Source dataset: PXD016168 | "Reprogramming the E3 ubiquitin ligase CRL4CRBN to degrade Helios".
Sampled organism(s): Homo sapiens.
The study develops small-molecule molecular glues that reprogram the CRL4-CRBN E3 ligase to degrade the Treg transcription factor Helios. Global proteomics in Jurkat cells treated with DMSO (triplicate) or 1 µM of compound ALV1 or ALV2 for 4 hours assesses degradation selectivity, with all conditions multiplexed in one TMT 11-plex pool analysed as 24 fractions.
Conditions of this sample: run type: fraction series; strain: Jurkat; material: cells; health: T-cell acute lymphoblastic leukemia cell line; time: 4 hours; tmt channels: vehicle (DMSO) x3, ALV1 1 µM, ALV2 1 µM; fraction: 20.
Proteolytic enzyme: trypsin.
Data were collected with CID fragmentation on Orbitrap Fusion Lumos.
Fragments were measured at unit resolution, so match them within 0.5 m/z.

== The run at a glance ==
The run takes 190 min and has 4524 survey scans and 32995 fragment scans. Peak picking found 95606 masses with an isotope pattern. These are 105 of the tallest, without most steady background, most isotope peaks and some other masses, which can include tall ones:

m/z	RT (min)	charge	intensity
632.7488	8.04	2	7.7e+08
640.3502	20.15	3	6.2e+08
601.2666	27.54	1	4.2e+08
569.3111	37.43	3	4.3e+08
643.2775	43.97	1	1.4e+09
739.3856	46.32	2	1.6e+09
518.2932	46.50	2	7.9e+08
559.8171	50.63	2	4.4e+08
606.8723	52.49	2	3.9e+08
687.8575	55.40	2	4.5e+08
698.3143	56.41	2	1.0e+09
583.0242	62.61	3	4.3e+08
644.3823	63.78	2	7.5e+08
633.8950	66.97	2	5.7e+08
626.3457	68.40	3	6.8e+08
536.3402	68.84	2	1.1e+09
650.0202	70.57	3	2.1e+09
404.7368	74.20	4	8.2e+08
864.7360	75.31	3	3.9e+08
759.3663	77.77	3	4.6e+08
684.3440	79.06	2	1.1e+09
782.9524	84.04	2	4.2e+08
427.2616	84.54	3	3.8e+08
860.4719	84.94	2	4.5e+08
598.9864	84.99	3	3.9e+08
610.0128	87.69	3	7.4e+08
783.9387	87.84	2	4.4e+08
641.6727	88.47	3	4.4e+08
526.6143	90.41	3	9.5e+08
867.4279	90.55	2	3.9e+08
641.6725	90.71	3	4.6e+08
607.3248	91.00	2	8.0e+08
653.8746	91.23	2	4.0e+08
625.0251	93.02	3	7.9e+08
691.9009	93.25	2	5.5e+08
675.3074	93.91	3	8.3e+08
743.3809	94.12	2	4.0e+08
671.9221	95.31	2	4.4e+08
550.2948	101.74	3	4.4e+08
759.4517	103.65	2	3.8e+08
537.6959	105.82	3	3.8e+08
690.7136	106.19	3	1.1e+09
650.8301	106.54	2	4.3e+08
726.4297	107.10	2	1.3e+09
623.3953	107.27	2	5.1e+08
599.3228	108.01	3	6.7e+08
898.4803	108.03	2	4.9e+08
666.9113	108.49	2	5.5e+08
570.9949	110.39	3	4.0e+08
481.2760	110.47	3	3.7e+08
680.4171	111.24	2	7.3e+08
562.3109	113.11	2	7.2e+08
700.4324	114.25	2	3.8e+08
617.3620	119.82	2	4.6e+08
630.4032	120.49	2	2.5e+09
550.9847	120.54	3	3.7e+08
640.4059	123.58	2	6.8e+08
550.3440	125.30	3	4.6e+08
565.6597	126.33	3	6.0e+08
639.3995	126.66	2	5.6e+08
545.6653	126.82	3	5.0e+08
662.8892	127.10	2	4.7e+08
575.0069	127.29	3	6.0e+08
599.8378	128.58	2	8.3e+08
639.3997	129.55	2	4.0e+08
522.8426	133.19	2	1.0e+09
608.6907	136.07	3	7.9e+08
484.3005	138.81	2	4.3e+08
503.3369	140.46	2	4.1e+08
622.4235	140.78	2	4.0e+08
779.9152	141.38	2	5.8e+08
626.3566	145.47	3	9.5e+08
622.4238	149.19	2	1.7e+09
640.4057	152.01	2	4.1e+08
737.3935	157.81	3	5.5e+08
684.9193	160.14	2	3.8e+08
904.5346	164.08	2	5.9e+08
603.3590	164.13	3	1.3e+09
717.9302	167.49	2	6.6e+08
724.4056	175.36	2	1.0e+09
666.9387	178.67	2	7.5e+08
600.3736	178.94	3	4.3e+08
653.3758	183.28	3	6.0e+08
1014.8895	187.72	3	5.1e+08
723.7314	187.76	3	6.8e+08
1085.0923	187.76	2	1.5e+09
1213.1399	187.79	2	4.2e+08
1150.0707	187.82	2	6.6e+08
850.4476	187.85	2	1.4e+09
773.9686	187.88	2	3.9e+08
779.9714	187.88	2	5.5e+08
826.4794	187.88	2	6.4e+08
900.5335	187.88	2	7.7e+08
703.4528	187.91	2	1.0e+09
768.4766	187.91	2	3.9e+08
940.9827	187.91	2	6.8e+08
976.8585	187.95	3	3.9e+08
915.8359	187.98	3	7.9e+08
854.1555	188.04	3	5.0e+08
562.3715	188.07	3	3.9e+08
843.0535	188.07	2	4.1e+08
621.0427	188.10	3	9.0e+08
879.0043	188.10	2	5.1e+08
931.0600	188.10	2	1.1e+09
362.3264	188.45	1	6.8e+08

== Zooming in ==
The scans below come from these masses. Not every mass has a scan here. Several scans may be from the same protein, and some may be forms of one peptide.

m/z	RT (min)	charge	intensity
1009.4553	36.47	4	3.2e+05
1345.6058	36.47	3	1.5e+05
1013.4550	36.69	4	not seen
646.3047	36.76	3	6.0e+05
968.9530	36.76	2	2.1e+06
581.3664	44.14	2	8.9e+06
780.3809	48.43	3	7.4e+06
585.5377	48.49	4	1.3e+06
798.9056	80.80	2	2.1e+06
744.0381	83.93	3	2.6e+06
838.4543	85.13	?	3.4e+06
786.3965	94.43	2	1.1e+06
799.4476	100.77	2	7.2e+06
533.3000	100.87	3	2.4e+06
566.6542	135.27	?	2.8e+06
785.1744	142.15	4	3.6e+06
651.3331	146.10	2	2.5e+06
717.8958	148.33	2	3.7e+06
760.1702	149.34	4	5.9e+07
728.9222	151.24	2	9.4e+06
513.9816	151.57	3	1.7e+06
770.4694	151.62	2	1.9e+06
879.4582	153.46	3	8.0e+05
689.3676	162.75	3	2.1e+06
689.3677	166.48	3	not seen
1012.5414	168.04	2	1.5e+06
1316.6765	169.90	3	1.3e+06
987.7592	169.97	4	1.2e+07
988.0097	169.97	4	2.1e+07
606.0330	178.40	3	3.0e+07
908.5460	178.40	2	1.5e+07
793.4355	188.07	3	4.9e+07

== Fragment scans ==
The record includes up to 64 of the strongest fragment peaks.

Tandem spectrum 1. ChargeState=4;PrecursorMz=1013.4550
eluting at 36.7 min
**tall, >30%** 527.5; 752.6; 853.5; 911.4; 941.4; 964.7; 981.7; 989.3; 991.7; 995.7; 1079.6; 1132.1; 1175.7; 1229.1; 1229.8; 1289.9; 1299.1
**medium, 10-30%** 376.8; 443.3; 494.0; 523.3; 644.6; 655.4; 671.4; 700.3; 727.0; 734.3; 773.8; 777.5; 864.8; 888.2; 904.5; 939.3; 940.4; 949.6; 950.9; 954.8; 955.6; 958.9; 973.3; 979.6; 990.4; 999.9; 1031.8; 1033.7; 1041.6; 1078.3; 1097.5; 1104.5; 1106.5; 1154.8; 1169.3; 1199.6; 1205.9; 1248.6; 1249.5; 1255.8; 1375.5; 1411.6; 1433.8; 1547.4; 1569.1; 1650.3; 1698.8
Ion assignments: 376.8 y8^2 | 443.3 b7^2 | 523.3 b8^2 | 527.5 y5 | 655.4 y7 | 752.6 y8 | 853.5 y9 | 911.4 b14^2 | 973.3 y22^2 | 1041.6 y11 | 1229.8 y13 | 1255.8 b22^2 | 1299.1 b23^2 | 1411.6 b26^2 | 1547.4 b29-18^2 | 1650.3 b31^2 | 1698.8 b32^2
Possible identities: {"(+229.16)-SHAASTTC(+57.02)PEQM(+15.99)DC(+57.02)SPTASSSASPGASTTSTPGASPAPR": 0.90}

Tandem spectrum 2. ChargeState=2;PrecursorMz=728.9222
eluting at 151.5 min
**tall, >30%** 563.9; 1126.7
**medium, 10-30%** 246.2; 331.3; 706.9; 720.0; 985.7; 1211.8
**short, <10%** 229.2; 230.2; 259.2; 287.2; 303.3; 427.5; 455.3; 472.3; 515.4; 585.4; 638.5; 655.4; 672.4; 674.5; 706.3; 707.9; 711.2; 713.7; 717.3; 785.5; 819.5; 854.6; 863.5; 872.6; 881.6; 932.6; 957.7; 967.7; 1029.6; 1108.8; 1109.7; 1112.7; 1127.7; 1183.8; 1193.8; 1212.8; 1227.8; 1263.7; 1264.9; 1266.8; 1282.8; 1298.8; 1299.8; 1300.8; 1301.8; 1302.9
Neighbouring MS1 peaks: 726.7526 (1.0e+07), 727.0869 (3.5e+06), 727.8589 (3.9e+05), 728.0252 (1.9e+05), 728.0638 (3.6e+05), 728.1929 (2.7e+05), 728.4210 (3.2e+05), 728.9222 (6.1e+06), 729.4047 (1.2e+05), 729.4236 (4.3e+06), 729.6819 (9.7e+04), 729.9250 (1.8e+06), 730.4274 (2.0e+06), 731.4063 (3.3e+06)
Ion assignments: 246.2 y2 | 303.3 a1 | 331.3 b1 | 455.3 y4-17 | 472.3 y4 | 515.4 y9^2 | 563.9 y10^2 | 585.4 y5 | 638.5 b4 | 655.4 y6-17 | 672.4 y6 | 720.0 parent-18^2 | 785.5 b5 | 819.5 y7 | 872.6 b6 | 932.6 y8 | 967.7 b7-18 | 985.7 b7 | 1029.6 y9 | 1126.7 y10 | 1127.7 y10 M+1 | 1193.8 b9-18 | 1211.8 b9 | 1212.8 b9 M+1 | 1282.8 b10
Possible identities: {"(+229.16)-TPPLFSLPEAR": 0.99}

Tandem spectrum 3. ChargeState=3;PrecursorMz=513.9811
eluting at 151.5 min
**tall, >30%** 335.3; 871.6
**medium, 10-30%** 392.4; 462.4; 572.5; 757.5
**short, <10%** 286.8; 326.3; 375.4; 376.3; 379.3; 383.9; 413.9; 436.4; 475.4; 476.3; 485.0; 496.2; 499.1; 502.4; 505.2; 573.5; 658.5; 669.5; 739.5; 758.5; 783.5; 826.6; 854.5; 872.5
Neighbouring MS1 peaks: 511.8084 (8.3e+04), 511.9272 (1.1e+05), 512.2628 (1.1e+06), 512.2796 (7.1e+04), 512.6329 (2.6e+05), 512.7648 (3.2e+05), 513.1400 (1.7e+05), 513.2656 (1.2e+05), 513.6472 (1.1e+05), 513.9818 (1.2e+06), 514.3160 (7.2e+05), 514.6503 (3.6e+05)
Ion assignments: 286.8 y3^2 | 335.3 y4^2 | 376.3 y1 | 379.3 b4^2 | 392.4 y5^2 | 436.4 b5^2 | 475.4 y2 | 485.0 b6^2 | 572.5 y3 | 573.5 y3 M+1 | 658.5 b3 | 669.5 y4 | 757.5 b4 | 758.5 b4 M+1 | 783.5 y5 | 871.6 b5 | 872.5 b5 M+1
Possible identities: {"(+229.16)-WELVNPPVK(+229.16)": 0.99}

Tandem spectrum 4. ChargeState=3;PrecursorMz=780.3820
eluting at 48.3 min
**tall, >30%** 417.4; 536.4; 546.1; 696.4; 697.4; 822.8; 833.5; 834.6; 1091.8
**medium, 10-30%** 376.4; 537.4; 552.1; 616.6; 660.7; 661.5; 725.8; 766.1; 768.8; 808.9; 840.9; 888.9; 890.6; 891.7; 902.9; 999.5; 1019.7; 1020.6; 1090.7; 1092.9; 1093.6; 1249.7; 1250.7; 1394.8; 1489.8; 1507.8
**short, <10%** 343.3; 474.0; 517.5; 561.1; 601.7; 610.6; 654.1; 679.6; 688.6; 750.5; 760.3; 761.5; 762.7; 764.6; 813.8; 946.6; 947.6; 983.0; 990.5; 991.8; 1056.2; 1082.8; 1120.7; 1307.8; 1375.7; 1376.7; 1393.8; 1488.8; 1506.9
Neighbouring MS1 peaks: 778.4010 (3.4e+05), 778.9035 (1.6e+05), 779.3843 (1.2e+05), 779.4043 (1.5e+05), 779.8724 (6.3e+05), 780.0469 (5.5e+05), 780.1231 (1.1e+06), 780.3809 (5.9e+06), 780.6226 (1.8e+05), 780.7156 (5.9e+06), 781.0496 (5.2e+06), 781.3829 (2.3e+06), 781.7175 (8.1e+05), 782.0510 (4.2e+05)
Ion assignments: 343.3 b1 | 376.4 y1 | 417.4 y4^2 | 474.0 y5^2 | 517.5 y6^2 | 536.4 y2 | 537.4 y2 M+1 | 546.1 y7^2 | 552.1 b8-18^2 | 561.1 b8^2 | 610.6 y8^2 | 616.6 b9-18^2 | 654.1 b10^2 | 688.6 b11-18^2 | 696.4 y3 | 725.8 y10^2 | 761.5 b5 | 822.8 b13^2 | 833.5 y4 | 834.6 y4 M+1 | 840.9 y12^2 | 890.6 b6 | 891.7 b6 M+1 | 946.6 y5 | 947.6 y5 M+1 | 1019.7 b7 | 1020.6 b7 M+1 | 1090.7 y7 | 1120.7 b8 | 1249.7 b9 | 1250.7 b9 M+1 | 1375.7 b11-18 | 1376.7 b11-18 M+1 | 1393.8 b11 | 1488.8 b12-18 | 1506.9 b12
Possible identities: {"(+229.16)-ISTETEETEGSLHC(+57.02)C(+57.02)K(+229.16)": 0.99}

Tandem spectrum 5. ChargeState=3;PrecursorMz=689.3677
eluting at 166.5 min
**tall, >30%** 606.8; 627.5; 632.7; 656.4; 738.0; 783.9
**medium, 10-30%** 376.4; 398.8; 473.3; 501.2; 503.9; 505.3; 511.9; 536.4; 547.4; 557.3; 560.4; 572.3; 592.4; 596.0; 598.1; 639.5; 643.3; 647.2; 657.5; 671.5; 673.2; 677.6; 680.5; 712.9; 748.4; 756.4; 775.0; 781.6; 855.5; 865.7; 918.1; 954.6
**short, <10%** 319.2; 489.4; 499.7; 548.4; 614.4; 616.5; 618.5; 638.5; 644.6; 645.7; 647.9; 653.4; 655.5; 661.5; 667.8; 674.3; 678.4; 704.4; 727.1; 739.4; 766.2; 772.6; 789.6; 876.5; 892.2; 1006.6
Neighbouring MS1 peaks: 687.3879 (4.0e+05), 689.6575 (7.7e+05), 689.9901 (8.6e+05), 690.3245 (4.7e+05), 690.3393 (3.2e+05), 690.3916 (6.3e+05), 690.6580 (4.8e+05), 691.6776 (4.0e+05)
Ion assignments: 319.2 y3 | 505.3 y4 | 560.4 b9^2 | 592.4 y5 | 596.0 b10^2 | 614.4 b4 | 632.7 y12^2 | 727.1 y14^2 | 738.0 b13^2 | 748.4 y7 | 772.6 b14-18^2 | 781.6 b14^2 | 865.7 b15-18^2 | 876.5 y8 | 918.1 b16^2 | 1006.6 b8
Possible identities: {"(+229.16)-GEVVTSFGLAQGVSWSGR": 0.90}

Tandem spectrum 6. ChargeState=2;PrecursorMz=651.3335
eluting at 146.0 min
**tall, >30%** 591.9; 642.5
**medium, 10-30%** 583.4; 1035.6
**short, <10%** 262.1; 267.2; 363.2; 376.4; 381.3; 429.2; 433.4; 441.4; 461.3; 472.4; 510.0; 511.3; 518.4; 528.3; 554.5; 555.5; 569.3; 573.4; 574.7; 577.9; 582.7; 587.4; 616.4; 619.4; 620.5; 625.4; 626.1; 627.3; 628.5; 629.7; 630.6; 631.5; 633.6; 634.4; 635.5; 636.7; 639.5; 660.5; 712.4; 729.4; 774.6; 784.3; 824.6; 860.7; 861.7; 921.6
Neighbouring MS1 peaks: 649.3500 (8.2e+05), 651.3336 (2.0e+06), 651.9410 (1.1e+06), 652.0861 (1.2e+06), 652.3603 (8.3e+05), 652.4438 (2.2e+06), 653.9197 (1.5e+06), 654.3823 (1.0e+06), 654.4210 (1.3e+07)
Ion assignments: 267.2 y2 | 472.4 b2 | 511.3 y4-17 | 573.4 b3 | 625.4 y5-17 | 774.6 b5 | 921.6 b6 | 1035.6 b7
Possible identities: {"(+229.16)-ELTSNFNFT": 0.99}

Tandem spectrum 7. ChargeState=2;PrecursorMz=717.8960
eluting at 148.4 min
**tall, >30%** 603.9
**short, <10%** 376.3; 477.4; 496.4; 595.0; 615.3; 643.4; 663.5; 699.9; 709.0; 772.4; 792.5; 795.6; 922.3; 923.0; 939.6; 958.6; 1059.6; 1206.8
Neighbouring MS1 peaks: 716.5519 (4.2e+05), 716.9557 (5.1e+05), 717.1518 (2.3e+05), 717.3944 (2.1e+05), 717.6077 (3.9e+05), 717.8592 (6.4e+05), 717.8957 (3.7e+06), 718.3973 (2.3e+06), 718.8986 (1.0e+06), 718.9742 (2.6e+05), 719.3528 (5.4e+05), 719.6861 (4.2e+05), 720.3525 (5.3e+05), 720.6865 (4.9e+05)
Ion assignments: 376.3 y1 | 477.4 y2 | 496.4 b5 | 603.9 y8^2 | 643.4 b6 | 663.5 y3 | 709.0 parent-18^2 | 772.4 b7 | 792.5 y4 | 939.6 y5 | 958.6 b8 | 1059.6 b9 | 1206.8 y8
Possible identities: {"VEPGIFEWTK(+229.16)": 0.90, "VEPGLFEWTK(+229.16)": 0.10}

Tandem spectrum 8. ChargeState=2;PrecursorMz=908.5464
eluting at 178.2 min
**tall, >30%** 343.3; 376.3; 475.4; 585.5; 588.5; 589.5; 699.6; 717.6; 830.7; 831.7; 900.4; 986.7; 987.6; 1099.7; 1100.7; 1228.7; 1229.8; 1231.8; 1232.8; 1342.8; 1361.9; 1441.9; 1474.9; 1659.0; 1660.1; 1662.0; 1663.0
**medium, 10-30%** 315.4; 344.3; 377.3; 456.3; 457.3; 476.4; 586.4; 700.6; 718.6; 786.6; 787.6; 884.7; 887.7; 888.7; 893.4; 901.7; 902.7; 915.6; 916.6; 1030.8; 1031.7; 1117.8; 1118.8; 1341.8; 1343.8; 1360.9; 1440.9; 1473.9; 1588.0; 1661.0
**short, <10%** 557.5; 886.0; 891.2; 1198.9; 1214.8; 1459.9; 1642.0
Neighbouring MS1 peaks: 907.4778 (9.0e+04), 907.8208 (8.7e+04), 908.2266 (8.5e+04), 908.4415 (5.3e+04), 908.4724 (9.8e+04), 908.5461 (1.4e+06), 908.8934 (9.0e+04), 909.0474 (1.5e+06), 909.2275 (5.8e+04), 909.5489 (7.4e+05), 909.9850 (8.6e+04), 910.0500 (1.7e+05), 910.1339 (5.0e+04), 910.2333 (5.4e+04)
Ion assignments: 315.4 a1 | 343.3 b1 | 376.3 y1 | 377.3 y1 M+1 | 456.3 b2 | 457.3 b2 M+1 | 475.4 y2 | 476.4 y2 M+1 | 557.5 a3 | 585.5 b3 | 588.5 y3 | 699.6 b4 | 717.6 y4 | 786.6 b5 | 830.7 y5 | 884.7 y6-17 | 901.7 y6 | 915.6 b6 | 986.7 b7 | 1030.8 y7 | 1099.7 b8 | 1117.8 y8 | 1214.8 y9-17 | 1228.7 b9 | 1231.8 y9 | 1341.8 b10 | 1360.9 y10 | 1440.9 b11 | 1473.9 y11
Possible identities: {"(+229.16)-ILENSEALELVK(+229.16)": 0.99}

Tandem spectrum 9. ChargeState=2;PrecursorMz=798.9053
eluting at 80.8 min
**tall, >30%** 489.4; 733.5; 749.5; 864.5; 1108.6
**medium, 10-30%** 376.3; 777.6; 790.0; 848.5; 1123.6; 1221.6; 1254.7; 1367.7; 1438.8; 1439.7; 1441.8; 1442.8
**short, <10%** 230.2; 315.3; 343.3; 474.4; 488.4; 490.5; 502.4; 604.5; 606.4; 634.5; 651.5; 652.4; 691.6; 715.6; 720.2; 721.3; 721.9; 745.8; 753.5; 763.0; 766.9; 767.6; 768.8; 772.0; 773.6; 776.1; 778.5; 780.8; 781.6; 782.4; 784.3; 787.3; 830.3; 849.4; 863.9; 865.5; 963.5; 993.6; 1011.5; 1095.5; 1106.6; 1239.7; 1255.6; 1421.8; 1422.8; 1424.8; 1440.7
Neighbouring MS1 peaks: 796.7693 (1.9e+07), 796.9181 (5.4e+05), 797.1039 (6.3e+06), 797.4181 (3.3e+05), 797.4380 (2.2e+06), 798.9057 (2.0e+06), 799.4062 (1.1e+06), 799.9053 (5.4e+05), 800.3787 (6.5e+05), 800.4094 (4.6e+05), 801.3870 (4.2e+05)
Ion assignments: 315.3 a1 | 343.3 b1 | 376.3 y1 | 474.4 b2 | 489.4 y2 | 490.5 y2 M+1 | 604.5 y3 | 606.4 a3 | 634.5 b3 | 715.6 y4-18 | 733.5 y4 | 749.5 b4 | 790.0 parent-18^2 | 848.5 y5 | 849.4 y5 M+1 | 864.5 b5 | 865.5 b5 M+1 | 963.5 y6 | 993.6 b6 | 1106.6 y7-17 | 1108.6 b7 | 1123.6 y7 | 1221.6 b8 | 1254.7 y8 | 1255.6 y8 M+1
Possible identities: {"(+229.16)-IMC(+57.02)DDEDIK(+229.16)": 0.99}

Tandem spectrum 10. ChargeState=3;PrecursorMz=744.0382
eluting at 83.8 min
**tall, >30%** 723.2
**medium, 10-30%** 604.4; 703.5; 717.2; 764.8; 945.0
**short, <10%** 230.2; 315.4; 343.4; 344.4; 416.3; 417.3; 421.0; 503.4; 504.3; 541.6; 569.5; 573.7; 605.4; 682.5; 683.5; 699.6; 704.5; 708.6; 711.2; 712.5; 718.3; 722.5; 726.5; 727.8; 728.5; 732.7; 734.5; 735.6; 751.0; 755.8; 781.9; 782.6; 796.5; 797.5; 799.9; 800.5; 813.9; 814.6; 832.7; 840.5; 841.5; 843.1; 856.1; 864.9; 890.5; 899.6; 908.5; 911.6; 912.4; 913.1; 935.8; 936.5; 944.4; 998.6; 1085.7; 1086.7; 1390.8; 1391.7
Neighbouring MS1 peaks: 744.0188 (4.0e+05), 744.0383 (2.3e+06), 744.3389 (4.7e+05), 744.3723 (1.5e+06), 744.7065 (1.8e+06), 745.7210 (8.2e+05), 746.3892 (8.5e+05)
Ion assignments: 315.4 a1 | 343.4 b1 | 416.3 y4 | 417.3 y4 M+1 | 503.4 y5 | 504.3 y5 M+1 | 569.5 b3 | 604.4 y6 | 605.4 y6 M+1 | 682.5 b4 | 683.5 b4 M+1 | 703.5 y7 | 704.5 y7 M+1 | 764.8 b12^2 | 796.5 b5 | 813.9 b13^2 | 840.5 y8 | 911.6 y9 | 944.4 y18^2 | 998.6 y10 | 1085.7 b8 | 1086.7 b8 M+1 | 1390.8 b11
Possible identities: {"(+229.16)-IPEINSSDM(+15.99)SAHVTSPSGR": 0.99}

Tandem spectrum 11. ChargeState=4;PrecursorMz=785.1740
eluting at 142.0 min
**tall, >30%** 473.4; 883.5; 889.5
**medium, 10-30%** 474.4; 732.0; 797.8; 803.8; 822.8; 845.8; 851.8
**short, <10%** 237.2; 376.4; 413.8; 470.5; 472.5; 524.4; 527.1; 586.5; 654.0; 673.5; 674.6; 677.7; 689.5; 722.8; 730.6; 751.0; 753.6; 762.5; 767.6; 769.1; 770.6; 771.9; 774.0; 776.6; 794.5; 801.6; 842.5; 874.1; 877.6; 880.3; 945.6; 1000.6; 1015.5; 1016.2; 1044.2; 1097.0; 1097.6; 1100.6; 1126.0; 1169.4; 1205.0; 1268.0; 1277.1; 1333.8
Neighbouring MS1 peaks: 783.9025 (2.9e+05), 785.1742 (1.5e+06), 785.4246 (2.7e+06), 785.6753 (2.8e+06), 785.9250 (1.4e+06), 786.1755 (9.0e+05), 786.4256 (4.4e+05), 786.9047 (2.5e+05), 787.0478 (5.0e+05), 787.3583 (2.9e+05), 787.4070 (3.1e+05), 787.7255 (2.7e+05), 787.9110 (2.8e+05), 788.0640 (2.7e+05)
Ion assignments: 376.4 y1 | 470.5 b6^2 | 473.4 y2 | 474.4 y2 M+1 | 586.5 y3 | 673.5 y4 | 674.6 y4 M+1 | 677.7 b13^3 | 730.6 y5 | 732.0 b14^3 | 751.0 b15^3 | 797.8 b17-18^3 or b17-17^3 | 803.8 b17^3 | 822.8 b18^3 | 845.8 b19-18^3 or b19-17^3 | 851.8 b19^3 | 883.5 b20-18^3 or b20-17^3 | 889.5 b20^3 or b11-18^2
Possible identities: {"(+229.16)-GEIC(+57.02)HLLC(+57.02)K(+229.16)PEYAYGSAGSLPK(+229.16)": 0.99}

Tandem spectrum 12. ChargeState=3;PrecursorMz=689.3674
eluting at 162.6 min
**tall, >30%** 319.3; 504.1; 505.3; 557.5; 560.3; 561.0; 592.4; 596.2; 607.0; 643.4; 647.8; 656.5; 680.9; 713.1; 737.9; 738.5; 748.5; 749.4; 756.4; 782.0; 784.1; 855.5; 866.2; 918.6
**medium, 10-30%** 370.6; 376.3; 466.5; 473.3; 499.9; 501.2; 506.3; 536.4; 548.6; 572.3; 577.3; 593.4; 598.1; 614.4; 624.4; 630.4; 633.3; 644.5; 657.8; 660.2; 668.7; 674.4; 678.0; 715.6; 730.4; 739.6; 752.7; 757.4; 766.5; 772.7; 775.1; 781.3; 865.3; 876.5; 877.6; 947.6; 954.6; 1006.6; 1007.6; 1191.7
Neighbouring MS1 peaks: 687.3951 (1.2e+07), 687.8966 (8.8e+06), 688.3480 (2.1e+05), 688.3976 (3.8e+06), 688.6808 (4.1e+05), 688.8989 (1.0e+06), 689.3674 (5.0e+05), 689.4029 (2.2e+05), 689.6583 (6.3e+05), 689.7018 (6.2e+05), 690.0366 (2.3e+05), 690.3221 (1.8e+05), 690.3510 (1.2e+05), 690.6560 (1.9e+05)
Same precursor as scan 5, but 4 min earlier. The peaks in common include that scan's b9^2, b10^2, b13^2, y3, y4, y5, y7 and y8.
Ion assignments: 319.3 y3 | 505.3 y4 | 560.3 b9^2 | 592.4 y5 | 593.4 y5 M+1 | 596.2 b10^2 | 614.4 b4 | 633.3 y12^2 | 660.2 b11^2 | 674.4 y6-17 | 715.6 b5 | 730.4 y7-18 | 737.9 b13^2 | 748.5 y7 | 749.4 y7 M+1 | 772.7 b14-18^2 | 876.5 y8 | 947.6 y9 | 1006.6 b8
Possible identities: {"(+229.16)-GEVVTSFGLAQGVSWSGR": 0.99}

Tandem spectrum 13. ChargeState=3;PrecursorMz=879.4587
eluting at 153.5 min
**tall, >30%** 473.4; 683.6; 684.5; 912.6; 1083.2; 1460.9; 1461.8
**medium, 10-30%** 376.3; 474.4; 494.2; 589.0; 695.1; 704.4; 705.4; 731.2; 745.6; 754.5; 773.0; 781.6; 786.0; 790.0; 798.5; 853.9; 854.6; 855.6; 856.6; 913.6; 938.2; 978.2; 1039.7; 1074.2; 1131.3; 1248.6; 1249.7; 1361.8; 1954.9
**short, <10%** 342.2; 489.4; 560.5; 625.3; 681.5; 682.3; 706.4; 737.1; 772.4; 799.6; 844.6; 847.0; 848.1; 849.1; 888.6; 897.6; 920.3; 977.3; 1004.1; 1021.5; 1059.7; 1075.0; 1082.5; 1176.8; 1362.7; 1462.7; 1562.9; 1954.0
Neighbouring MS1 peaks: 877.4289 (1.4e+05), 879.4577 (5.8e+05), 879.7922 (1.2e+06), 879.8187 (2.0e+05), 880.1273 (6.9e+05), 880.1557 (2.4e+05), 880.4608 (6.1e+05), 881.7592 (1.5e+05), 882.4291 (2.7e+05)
Ion assignments: 342.2 y4^2 | 376.3 y1 | 473.4 y2 | 474.4 y2 M+1 | 589.0 y9^2 | 681.5 b12^2 | 683.6 y4 | 684.5 y4 M+1 | 695.1 y11^2 | 731.2 b13^2 | 772.4 b14-18^2 | 781.6 b14^2 | 798.5 y5 | 853.9 b15-18^2 | 855.6 y6 | 856.6 y6 M+1 | 912.6 y7 | 913.6 y7 M+1 | 920.3 b17^2 | 1021.5 b9 | 1082.5 b20^2 | 1131.3 b21^2 | 1176.8 y9 | 1248.6 b11 | 1249.7 b11 M+1 | 1361.8 b12 | 1362.7 b12 M+1 | 1460.9 b13 | 1954.0 b18
Possible identities: {"YTPTQQGNMQVLVTYGGDPIPK(+229.16)": 0.90}

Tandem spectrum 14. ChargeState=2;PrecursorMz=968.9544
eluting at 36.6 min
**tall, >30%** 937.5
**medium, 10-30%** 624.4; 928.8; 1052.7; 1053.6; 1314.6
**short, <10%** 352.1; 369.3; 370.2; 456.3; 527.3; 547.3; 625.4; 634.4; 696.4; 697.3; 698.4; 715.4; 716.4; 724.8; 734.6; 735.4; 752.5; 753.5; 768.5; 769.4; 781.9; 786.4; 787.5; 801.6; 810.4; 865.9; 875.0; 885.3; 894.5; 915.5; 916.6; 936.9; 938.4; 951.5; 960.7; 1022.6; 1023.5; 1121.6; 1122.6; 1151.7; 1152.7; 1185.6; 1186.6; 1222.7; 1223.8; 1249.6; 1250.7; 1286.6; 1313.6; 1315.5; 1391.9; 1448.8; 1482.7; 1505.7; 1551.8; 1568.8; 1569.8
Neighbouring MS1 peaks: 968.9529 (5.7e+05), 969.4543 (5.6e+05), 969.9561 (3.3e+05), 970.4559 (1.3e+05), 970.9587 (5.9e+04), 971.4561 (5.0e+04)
Ion assignments: 369.3 y3 | 370.2 y3 M+1 | 456.3 y4 | 527.3 y5 | 547.3 b5 | 624.4 y6 | 625.4 y6 M+1 | 698.4 b7-17 | 715.4 b7 | 752.5 y7 | 753.5 y7 M+1 | 786.4 b8 | 787.5 b8 M+1 | 915.5 y8 | 1022.6 b10 | 1052.7 y9 | 1151.7 y10 | 1185.6 b11 | 1222.7 y11 | 1313.6 b12 | 1551.8 b15-17 | 1568.8 b15
Possible identities: {"(+42.01)-M(+15.99)EGNGPAAVHYQPASPPR": 0.99}

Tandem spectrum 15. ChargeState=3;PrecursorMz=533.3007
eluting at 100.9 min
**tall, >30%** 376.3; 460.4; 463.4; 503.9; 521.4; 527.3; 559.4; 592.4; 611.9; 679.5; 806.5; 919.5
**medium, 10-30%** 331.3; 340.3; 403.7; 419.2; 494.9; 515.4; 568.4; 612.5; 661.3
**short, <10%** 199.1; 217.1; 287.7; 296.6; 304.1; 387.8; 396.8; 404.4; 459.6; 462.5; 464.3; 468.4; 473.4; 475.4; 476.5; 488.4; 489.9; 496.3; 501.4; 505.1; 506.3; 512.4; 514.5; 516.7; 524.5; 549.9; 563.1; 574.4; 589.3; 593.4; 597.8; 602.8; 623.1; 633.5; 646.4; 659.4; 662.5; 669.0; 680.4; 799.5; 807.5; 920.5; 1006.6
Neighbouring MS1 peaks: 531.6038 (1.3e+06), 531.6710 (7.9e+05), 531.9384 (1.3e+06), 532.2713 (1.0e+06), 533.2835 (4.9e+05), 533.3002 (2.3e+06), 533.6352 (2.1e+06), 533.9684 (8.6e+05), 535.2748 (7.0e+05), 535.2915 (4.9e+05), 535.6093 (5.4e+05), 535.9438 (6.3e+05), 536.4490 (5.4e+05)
Ion assignments: 340.3 y4^2 | 376.3 y1 | 396.8 y5^2 | 403.7 b6^2 | 460.4 b7^2 | 463.4 y2 | 464.3 y2 M+1 | 494.9 b8-18^2 | 503.9 b8^2 | 559.4 b9-18^2 | 568.4 b9^2 | 592.4 y3 | 593.4 y3 M+1 | 611.9 b10^2 | 659.4 b5 | 661.3 y4-18 | 679.5 y4 | 680.4 y4 M+1 | 806.5 b6 | 807.5 b6 M+1 | 919.5 b7 | 920.5 b7 M+1 | 1006.6 b8
Possible identities: {"(+229.16)-VDTGGFLSESK(+229.16)": 0.99}

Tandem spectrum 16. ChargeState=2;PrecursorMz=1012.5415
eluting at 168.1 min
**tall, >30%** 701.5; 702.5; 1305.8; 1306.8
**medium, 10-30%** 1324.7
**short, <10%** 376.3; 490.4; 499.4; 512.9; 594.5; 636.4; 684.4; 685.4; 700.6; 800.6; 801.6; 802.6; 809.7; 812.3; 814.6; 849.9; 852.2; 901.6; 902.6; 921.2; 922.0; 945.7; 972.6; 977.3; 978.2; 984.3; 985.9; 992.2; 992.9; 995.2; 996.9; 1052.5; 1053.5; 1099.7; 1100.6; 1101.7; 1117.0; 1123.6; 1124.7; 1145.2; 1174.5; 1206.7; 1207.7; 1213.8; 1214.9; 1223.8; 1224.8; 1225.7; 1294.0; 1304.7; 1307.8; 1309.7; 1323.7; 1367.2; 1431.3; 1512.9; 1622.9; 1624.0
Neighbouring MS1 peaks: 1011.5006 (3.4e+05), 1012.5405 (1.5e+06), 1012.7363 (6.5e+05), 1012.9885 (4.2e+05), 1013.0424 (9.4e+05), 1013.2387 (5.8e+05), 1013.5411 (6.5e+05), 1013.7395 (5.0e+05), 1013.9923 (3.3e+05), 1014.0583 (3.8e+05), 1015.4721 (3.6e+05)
Ion assignments: nothing assigned
Possible identities: unknown

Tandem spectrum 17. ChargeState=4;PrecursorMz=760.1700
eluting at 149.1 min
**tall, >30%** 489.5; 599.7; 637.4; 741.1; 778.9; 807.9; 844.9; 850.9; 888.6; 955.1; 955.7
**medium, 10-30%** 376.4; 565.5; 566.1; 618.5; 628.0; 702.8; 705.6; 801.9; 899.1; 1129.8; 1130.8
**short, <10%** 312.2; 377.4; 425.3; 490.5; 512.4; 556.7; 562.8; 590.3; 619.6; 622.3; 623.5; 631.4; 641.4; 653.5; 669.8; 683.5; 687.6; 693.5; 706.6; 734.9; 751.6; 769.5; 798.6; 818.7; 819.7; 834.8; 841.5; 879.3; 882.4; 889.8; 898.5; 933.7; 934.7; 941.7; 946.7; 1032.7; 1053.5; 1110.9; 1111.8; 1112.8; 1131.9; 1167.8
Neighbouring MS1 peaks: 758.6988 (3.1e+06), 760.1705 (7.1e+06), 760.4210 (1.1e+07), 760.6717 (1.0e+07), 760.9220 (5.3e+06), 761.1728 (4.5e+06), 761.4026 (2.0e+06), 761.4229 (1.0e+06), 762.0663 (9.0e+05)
Ion assignments: 376.4 y1 | 377.4 y1 M+1 | 489.5 y2 | 490.5 y2 M+1 | 565.5 y8^2 | 599.7 b15^3 | 618.5 y3 | 619.6 y3 M+1 | 637.4 b16^3 | 683.5 b10^2 | 687.6 y4-18 | 702.8 b18^3 | 705.6 y4 | 706.6 y4 M+1 | 741.1 b19^3 or y12-18^2 | 778.9 b20^3 | 807.9 b21^3 | 818.7 y5 | 819.7 y5 M+1 | 834.8 b14^2 | 850.9 b22^3 | 888.6 b23^3 | 898.5 b15^2 | 933.7 y6 | 934.7 y6 M+1 | 955.1 b16^2 | 1032.7 y7 | 1110.9 b19^2 | 1129.8 y8 | 1130.8 y8 M+1
Possible identities: {"(+229.16)-SVILEGDREHSSGAQIPVDLSELK(+229.16)": 0.99}

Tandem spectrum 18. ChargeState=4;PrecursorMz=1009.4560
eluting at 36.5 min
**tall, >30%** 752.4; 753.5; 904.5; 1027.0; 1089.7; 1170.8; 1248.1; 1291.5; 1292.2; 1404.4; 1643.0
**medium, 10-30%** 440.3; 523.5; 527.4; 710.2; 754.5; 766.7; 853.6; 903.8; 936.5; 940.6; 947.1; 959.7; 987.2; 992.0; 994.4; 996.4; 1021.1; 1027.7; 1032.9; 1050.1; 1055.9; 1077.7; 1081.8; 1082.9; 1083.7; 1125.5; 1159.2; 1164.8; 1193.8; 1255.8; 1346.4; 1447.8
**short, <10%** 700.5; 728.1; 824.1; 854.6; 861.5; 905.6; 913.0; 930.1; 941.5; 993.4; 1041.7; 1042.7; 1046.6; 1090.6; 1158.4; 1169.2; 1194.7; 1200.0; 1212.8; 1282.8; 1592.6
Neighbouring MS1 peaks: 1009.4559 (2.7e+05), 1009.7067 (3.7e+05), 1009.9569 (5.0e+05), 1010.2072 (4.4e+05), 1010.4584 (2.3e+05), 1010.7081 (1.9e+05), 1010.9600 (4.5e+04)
Relative to scan 1, the neutral mass is about 16.00 Da lighter. The peaks in common include that scan's b8^2, y5, y8, y9 and y11. Moved by the same mass, divided by the ion's charge: scan 1's b14^2 to 903.8, b23^2 to 1291.5.
Ion assignments: 440.3 y4 | 523.5 b8^2 | 527.4 y5 | 700.5 b11^2 | 728.1 y16^2 | 752.4 y8 | 753.5 y8 M+1 | 853.6 y9 | 854.6 y9 M+1 | 903.8 b14^2 | 940.6 y10 | 941.5 y10 M+1 | 947.1 b15^2 | 1041.7 y11 | 1042.7 y11 M+1 | 1081.8 b18^2 | 1291.5 b23^2
Possible identities: {"(+229.16)-SHAASTTC(+57.02)PEQMDC(+57.02)SPTASSSASPGASTTSTPGASPAPR": 0.90}

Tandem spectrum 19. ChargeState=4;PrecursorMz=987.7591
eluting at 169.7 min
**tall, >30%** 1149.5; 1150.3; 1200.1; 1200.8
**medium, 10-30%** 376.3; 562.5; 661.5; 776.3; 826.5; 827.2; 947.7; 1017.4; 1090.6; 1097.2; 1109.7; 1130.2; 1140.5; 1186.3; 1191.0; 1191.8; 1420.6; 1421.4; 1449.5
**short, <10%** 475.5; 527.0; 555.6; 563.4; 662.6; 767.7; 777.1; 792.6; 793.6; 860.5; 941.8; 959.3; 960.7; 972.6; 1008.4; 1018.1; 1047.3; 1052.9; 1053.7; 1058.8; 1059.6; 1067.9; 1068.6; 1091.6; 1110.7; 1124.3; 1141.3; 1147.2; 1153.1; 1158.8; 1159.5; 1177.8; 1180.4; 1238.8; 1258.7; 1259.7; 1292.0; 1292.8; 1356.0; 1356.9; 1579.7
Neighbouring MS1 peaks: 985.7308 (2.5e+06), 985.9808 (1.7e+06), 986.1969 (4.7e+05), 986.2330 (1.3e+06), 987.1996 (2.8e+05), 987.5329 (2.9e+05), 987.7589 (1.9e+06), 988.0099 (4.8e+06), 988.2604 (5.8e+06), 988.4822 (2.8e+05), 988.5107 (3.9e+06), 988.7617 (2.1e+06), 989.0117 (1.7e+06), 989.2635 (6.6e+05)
Ion assignments: 376.3 y1 | 475.5 y2 | 527.0 y7^2 | 555.6 y8^2 | 562.5 y3 | 563.4 y3 M+1 | 661.5 y4 | 662.6 y4 M+1 | 776.3 y12^2 | 792.6 y5 | 793.6 y5 M+1 | 826.5 y13^2 | 1017.4 b18^2 | 1052.9 y7 | 1053.7 y7 M+1 | 1067.9 b19^2 | 1109.7 y8 | 1110.7 y8 M+1 | 1140.5 b20-18^2 or b20-17^2 | 1149.5 b20^2 | 1200.1 b21^2 | 1238.8 y9 | 1356.0 b24^2 | 1420.6 b25^2
Possible identities: {"(+229.16)-GLVEPVNVVDNGDGTHTVTYTPSQEGPYMVSVK(+229.16)": 0.99}

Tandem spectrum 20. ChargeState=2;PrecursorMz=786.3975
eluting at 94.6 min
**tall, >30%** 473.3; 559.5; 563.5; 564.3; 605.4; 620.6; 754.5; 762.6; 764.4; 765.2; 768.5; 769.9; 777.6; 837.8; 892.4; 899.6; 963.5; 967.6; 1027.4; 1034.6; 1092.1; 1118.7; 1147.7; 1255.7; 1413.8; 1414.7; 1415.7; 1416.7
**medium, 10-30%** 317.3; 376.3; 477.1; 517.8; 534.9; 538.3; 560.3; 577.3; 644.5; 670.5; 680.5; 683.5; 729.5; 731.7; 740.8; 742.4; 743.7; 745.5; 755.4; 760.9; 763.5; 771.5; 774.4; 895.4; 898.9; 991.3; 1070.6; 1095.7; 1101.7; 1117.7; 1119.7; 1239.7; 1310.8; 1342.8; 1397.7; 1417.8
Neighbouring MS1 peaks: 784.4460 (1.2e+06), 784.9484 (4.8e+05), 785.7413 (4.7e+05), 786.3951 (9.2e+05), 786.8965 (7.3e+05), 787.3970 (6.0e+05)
Ion assignments: 317.3 b1 | 538.3 y4 | 577.3 a3 | 605.4 b3 | 680.5 y6 | 774.4 b4-17 | 777.6 parent-18^2 | 892.4 b5 | 963.5 b6 | 967.6 y8 | 1034.6 b7 | 1095.7 y9 | 1147.7 b8 | 1255.7 y10 | 1310.8 b9 | 1397.7 b10
Possible identities: {"(+229.16)-SC(+57.02)QWTAALYSR": 0.99}

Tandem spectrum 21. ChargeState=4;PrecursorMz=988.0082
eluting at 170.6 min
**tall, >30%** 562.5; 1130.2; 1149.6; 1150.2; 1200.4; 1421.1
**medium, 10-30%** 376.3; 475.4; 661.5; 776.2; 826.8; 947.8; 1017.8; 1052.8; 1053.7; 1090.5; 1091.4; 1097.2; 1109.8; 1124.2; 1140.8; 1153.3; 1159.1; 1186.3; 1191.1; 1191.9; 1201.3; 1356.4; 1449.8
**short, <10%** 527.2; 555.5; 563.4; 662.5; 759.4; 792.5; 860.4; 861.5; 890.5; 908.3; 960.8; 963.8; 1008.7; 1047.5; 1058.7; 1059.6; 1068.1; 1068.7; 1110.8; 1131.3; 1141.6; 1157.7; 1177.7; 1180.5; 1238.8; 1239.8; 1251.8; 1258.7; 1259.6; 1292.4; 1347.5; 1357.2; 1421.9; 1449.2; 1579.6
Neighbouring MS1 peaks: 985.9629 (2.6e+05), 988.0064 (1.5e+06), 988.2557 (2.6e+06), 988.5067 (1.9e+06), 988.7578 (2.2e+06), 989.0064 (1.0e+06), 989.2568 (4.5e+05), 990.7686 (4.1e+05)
Relative to scan 19, the neutral mass is about 1.00 Da heavier. Recurring here: scan 19's y4, y5, y7, y8, y8^2, y9, y12^2 and y13^2.
Ion assignments: 376.3 y1 | 475.4 y2 | 555.5 y8^2 | 562.5 y3 | 563.4 y3 M+1 | 661.5 y4 | 662.5 y4 M+1 | 776.2 y12^2 | 792.5 y5 | 826.8 y13^2 | 1017.8 b18^2 | 1052.8 y7 | 1058.7 y17^2 | 1068.1 b19^2 | 1109.8 y8 | 1110.8 y8 M+1 | 1140.8 b20-18^2 | 1149.6 b20^2 | 1177.7 y19^2 | 1191.1 b21-18^2 | 1200.4 b21^2 | 1238.8 y9 | 1239.8 b22-18^2 | 1251.8 b10 | 1292.4 y22^2 or b23^2 | 1356.4 b24^2 | 1421.1 b25^2
Possible identities: {"(+229.16)-GLVEPVNVVDN(+0.98)GDGTHTVTYTPSQEGPYMVSVK(+229.16)": 0.80}

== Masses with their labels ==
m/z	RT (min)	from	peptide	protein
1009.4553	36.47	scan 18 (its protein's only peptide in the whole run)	(+229.16)-SHAASTTC(+57.02)PEQMDC(+57.02)SPTASSSASPGASTTSTPGASPAPR	MIDN (rests on one peptide)
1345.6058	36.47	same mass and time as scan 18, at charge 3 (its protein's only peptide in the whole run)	(+229.16)-SHAASTTC(+57.02)PEQMDC(+57.02)SPTASSSASPGASTTSTPGASPAPR	MIDN (rests on one peptide)
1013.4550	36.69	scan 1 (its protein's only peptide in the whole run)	(+229.16)-SHAASTTC(+57.02)PEQM(+15.99)DC(+57.02)SPTASSSASPGASTTSTPGASPAPR	MIDN (rests on one peptide)
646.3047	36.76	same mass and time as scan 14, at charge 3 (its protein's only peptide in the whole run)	(+42.01)-M(+15.99)EGNGPAAVHYQPASPPR	NTAQ1 (rests on one peptide)
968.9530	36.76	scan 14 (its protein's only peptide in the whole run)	(+42.01)-M(+15.99)EGNGPAAVHYQPASPPR	NTAQ1 (rests on one peptide)
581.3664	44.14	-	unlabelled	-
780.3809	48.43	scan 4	(+229.16)-ISTETEETEGSLHC(+57.02)C(+57.02)K(+229.16)	USP15
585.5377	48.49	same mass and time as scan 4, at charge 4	(+229.16)-ISTETEETEGSLHC(+57.02)C(+57.02)K(+229.16)	USP15
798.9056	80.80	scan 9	(+229.16)-IMC(+57.02)DDEDIK(+229.16)	FLNB
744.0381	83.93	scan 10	(+229.16)-IPEINSSDM(+15.99)SAHVTSPSGR	FLNB
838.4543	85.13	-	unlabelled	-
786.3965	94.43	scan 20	(+229.16)-SC(+57.02)QWTAALYSR	UBASH3A
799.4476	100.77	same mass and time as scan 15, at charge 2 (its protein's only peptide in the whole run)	(+229.16)-VDTGGFLSESK(+229.16)	MYBL2 (rests on one peptide)
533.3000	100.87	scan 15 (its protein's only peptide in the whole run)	(+229.16)-VDTGGFLSESK(+229.16)	MYBL2 (rests on one peptide)
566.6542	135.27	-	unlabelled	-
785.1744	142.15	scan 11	(+229.16)-GEIC(+57.02)HLLC(+57.02)K(+229.16)PEYAYGSAGSLPK(+229.16)	FKBP5
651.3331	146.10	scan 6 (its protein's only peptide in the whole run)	(+229.16)-ELTSNFNFT	HOXC10 (rests on one peptide)
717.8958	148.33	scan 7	VEPGIFEWTK(+229.16)	UBASH3A (or a close relative)
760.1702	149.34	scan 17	(+229.16)-SVILEGDREHSSGAQIPVDLSELK(+229.16)	POLA2
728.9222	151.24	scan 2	(+229.16)-TPPLFSLPEAR	THOC1
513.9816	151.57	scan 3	(+229.16)-WELVNPPVK(+229.16)	UBASH3A
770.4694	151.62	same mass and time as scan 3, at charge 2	(+229.16)-WELVNPPVK(+229.16)	UBASH3A
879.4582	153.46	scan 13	YTPTQQGNMQVLVTYGGDPIPK(+229.16)	FLNB
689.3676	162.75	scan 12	(+229.16)-GEVVTSFGLAQGVSWSGR	POLA2
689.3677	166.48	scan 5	(+229.16)-GEVVTSFGLAQGVSWSGR	POLA2
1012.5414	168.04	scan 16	unlabelled	-
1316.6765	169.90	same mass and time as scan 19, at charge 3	(+229.16)-GLVEPVNVVDNGDGTHTVTYTPSQEGPYMVSVK(+229.16)	FLNB
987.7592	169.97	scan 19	(+229.16)-GLVEPVNVVDNGDGTHTVTYTPSQEGPYMVSVK(+229.16)	FLNB
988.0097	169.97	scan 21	(+229.16)-GLVEPVNVVDN(+0.98)GDGTHTVTYTPSQEGPYMVSVK(+229.16) (uncertain)	FLNB, if the peptide is right
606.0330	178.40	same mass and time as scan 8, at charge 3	(+229.16)-ILENSEALELVK(+229.16)	ENO2
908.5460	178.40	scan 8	(+229.16)-ILENSEALELVK(+229.16)	ENO2
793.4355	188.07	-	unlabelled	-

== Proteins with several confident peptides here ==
- Scans 3, 7 and 20: 3 peptides of Ubiquitin-associated and SH3 domain-containing protein A (UBASH3A, P57075). These scans cover residues 261-271, 507-516 and 634-642 of its 661 residues. 1 of the peptides could also come from a close relative.
- Scans 5, 12 and 17: 2 peptides of DNA polymerase alpha subunit B (POLA2, Q14181). These scans cover residues 168-185 and 269-292 of its 598 residues.
- Scans 9, 10, 13 and 19: 4 peptides of Filamin-B (FLNB, O75369). These scans cover residues 620-628, 910-931, 1464-1496 and 2121-2139 of its 2602 residues. Scan 21 may belong here too.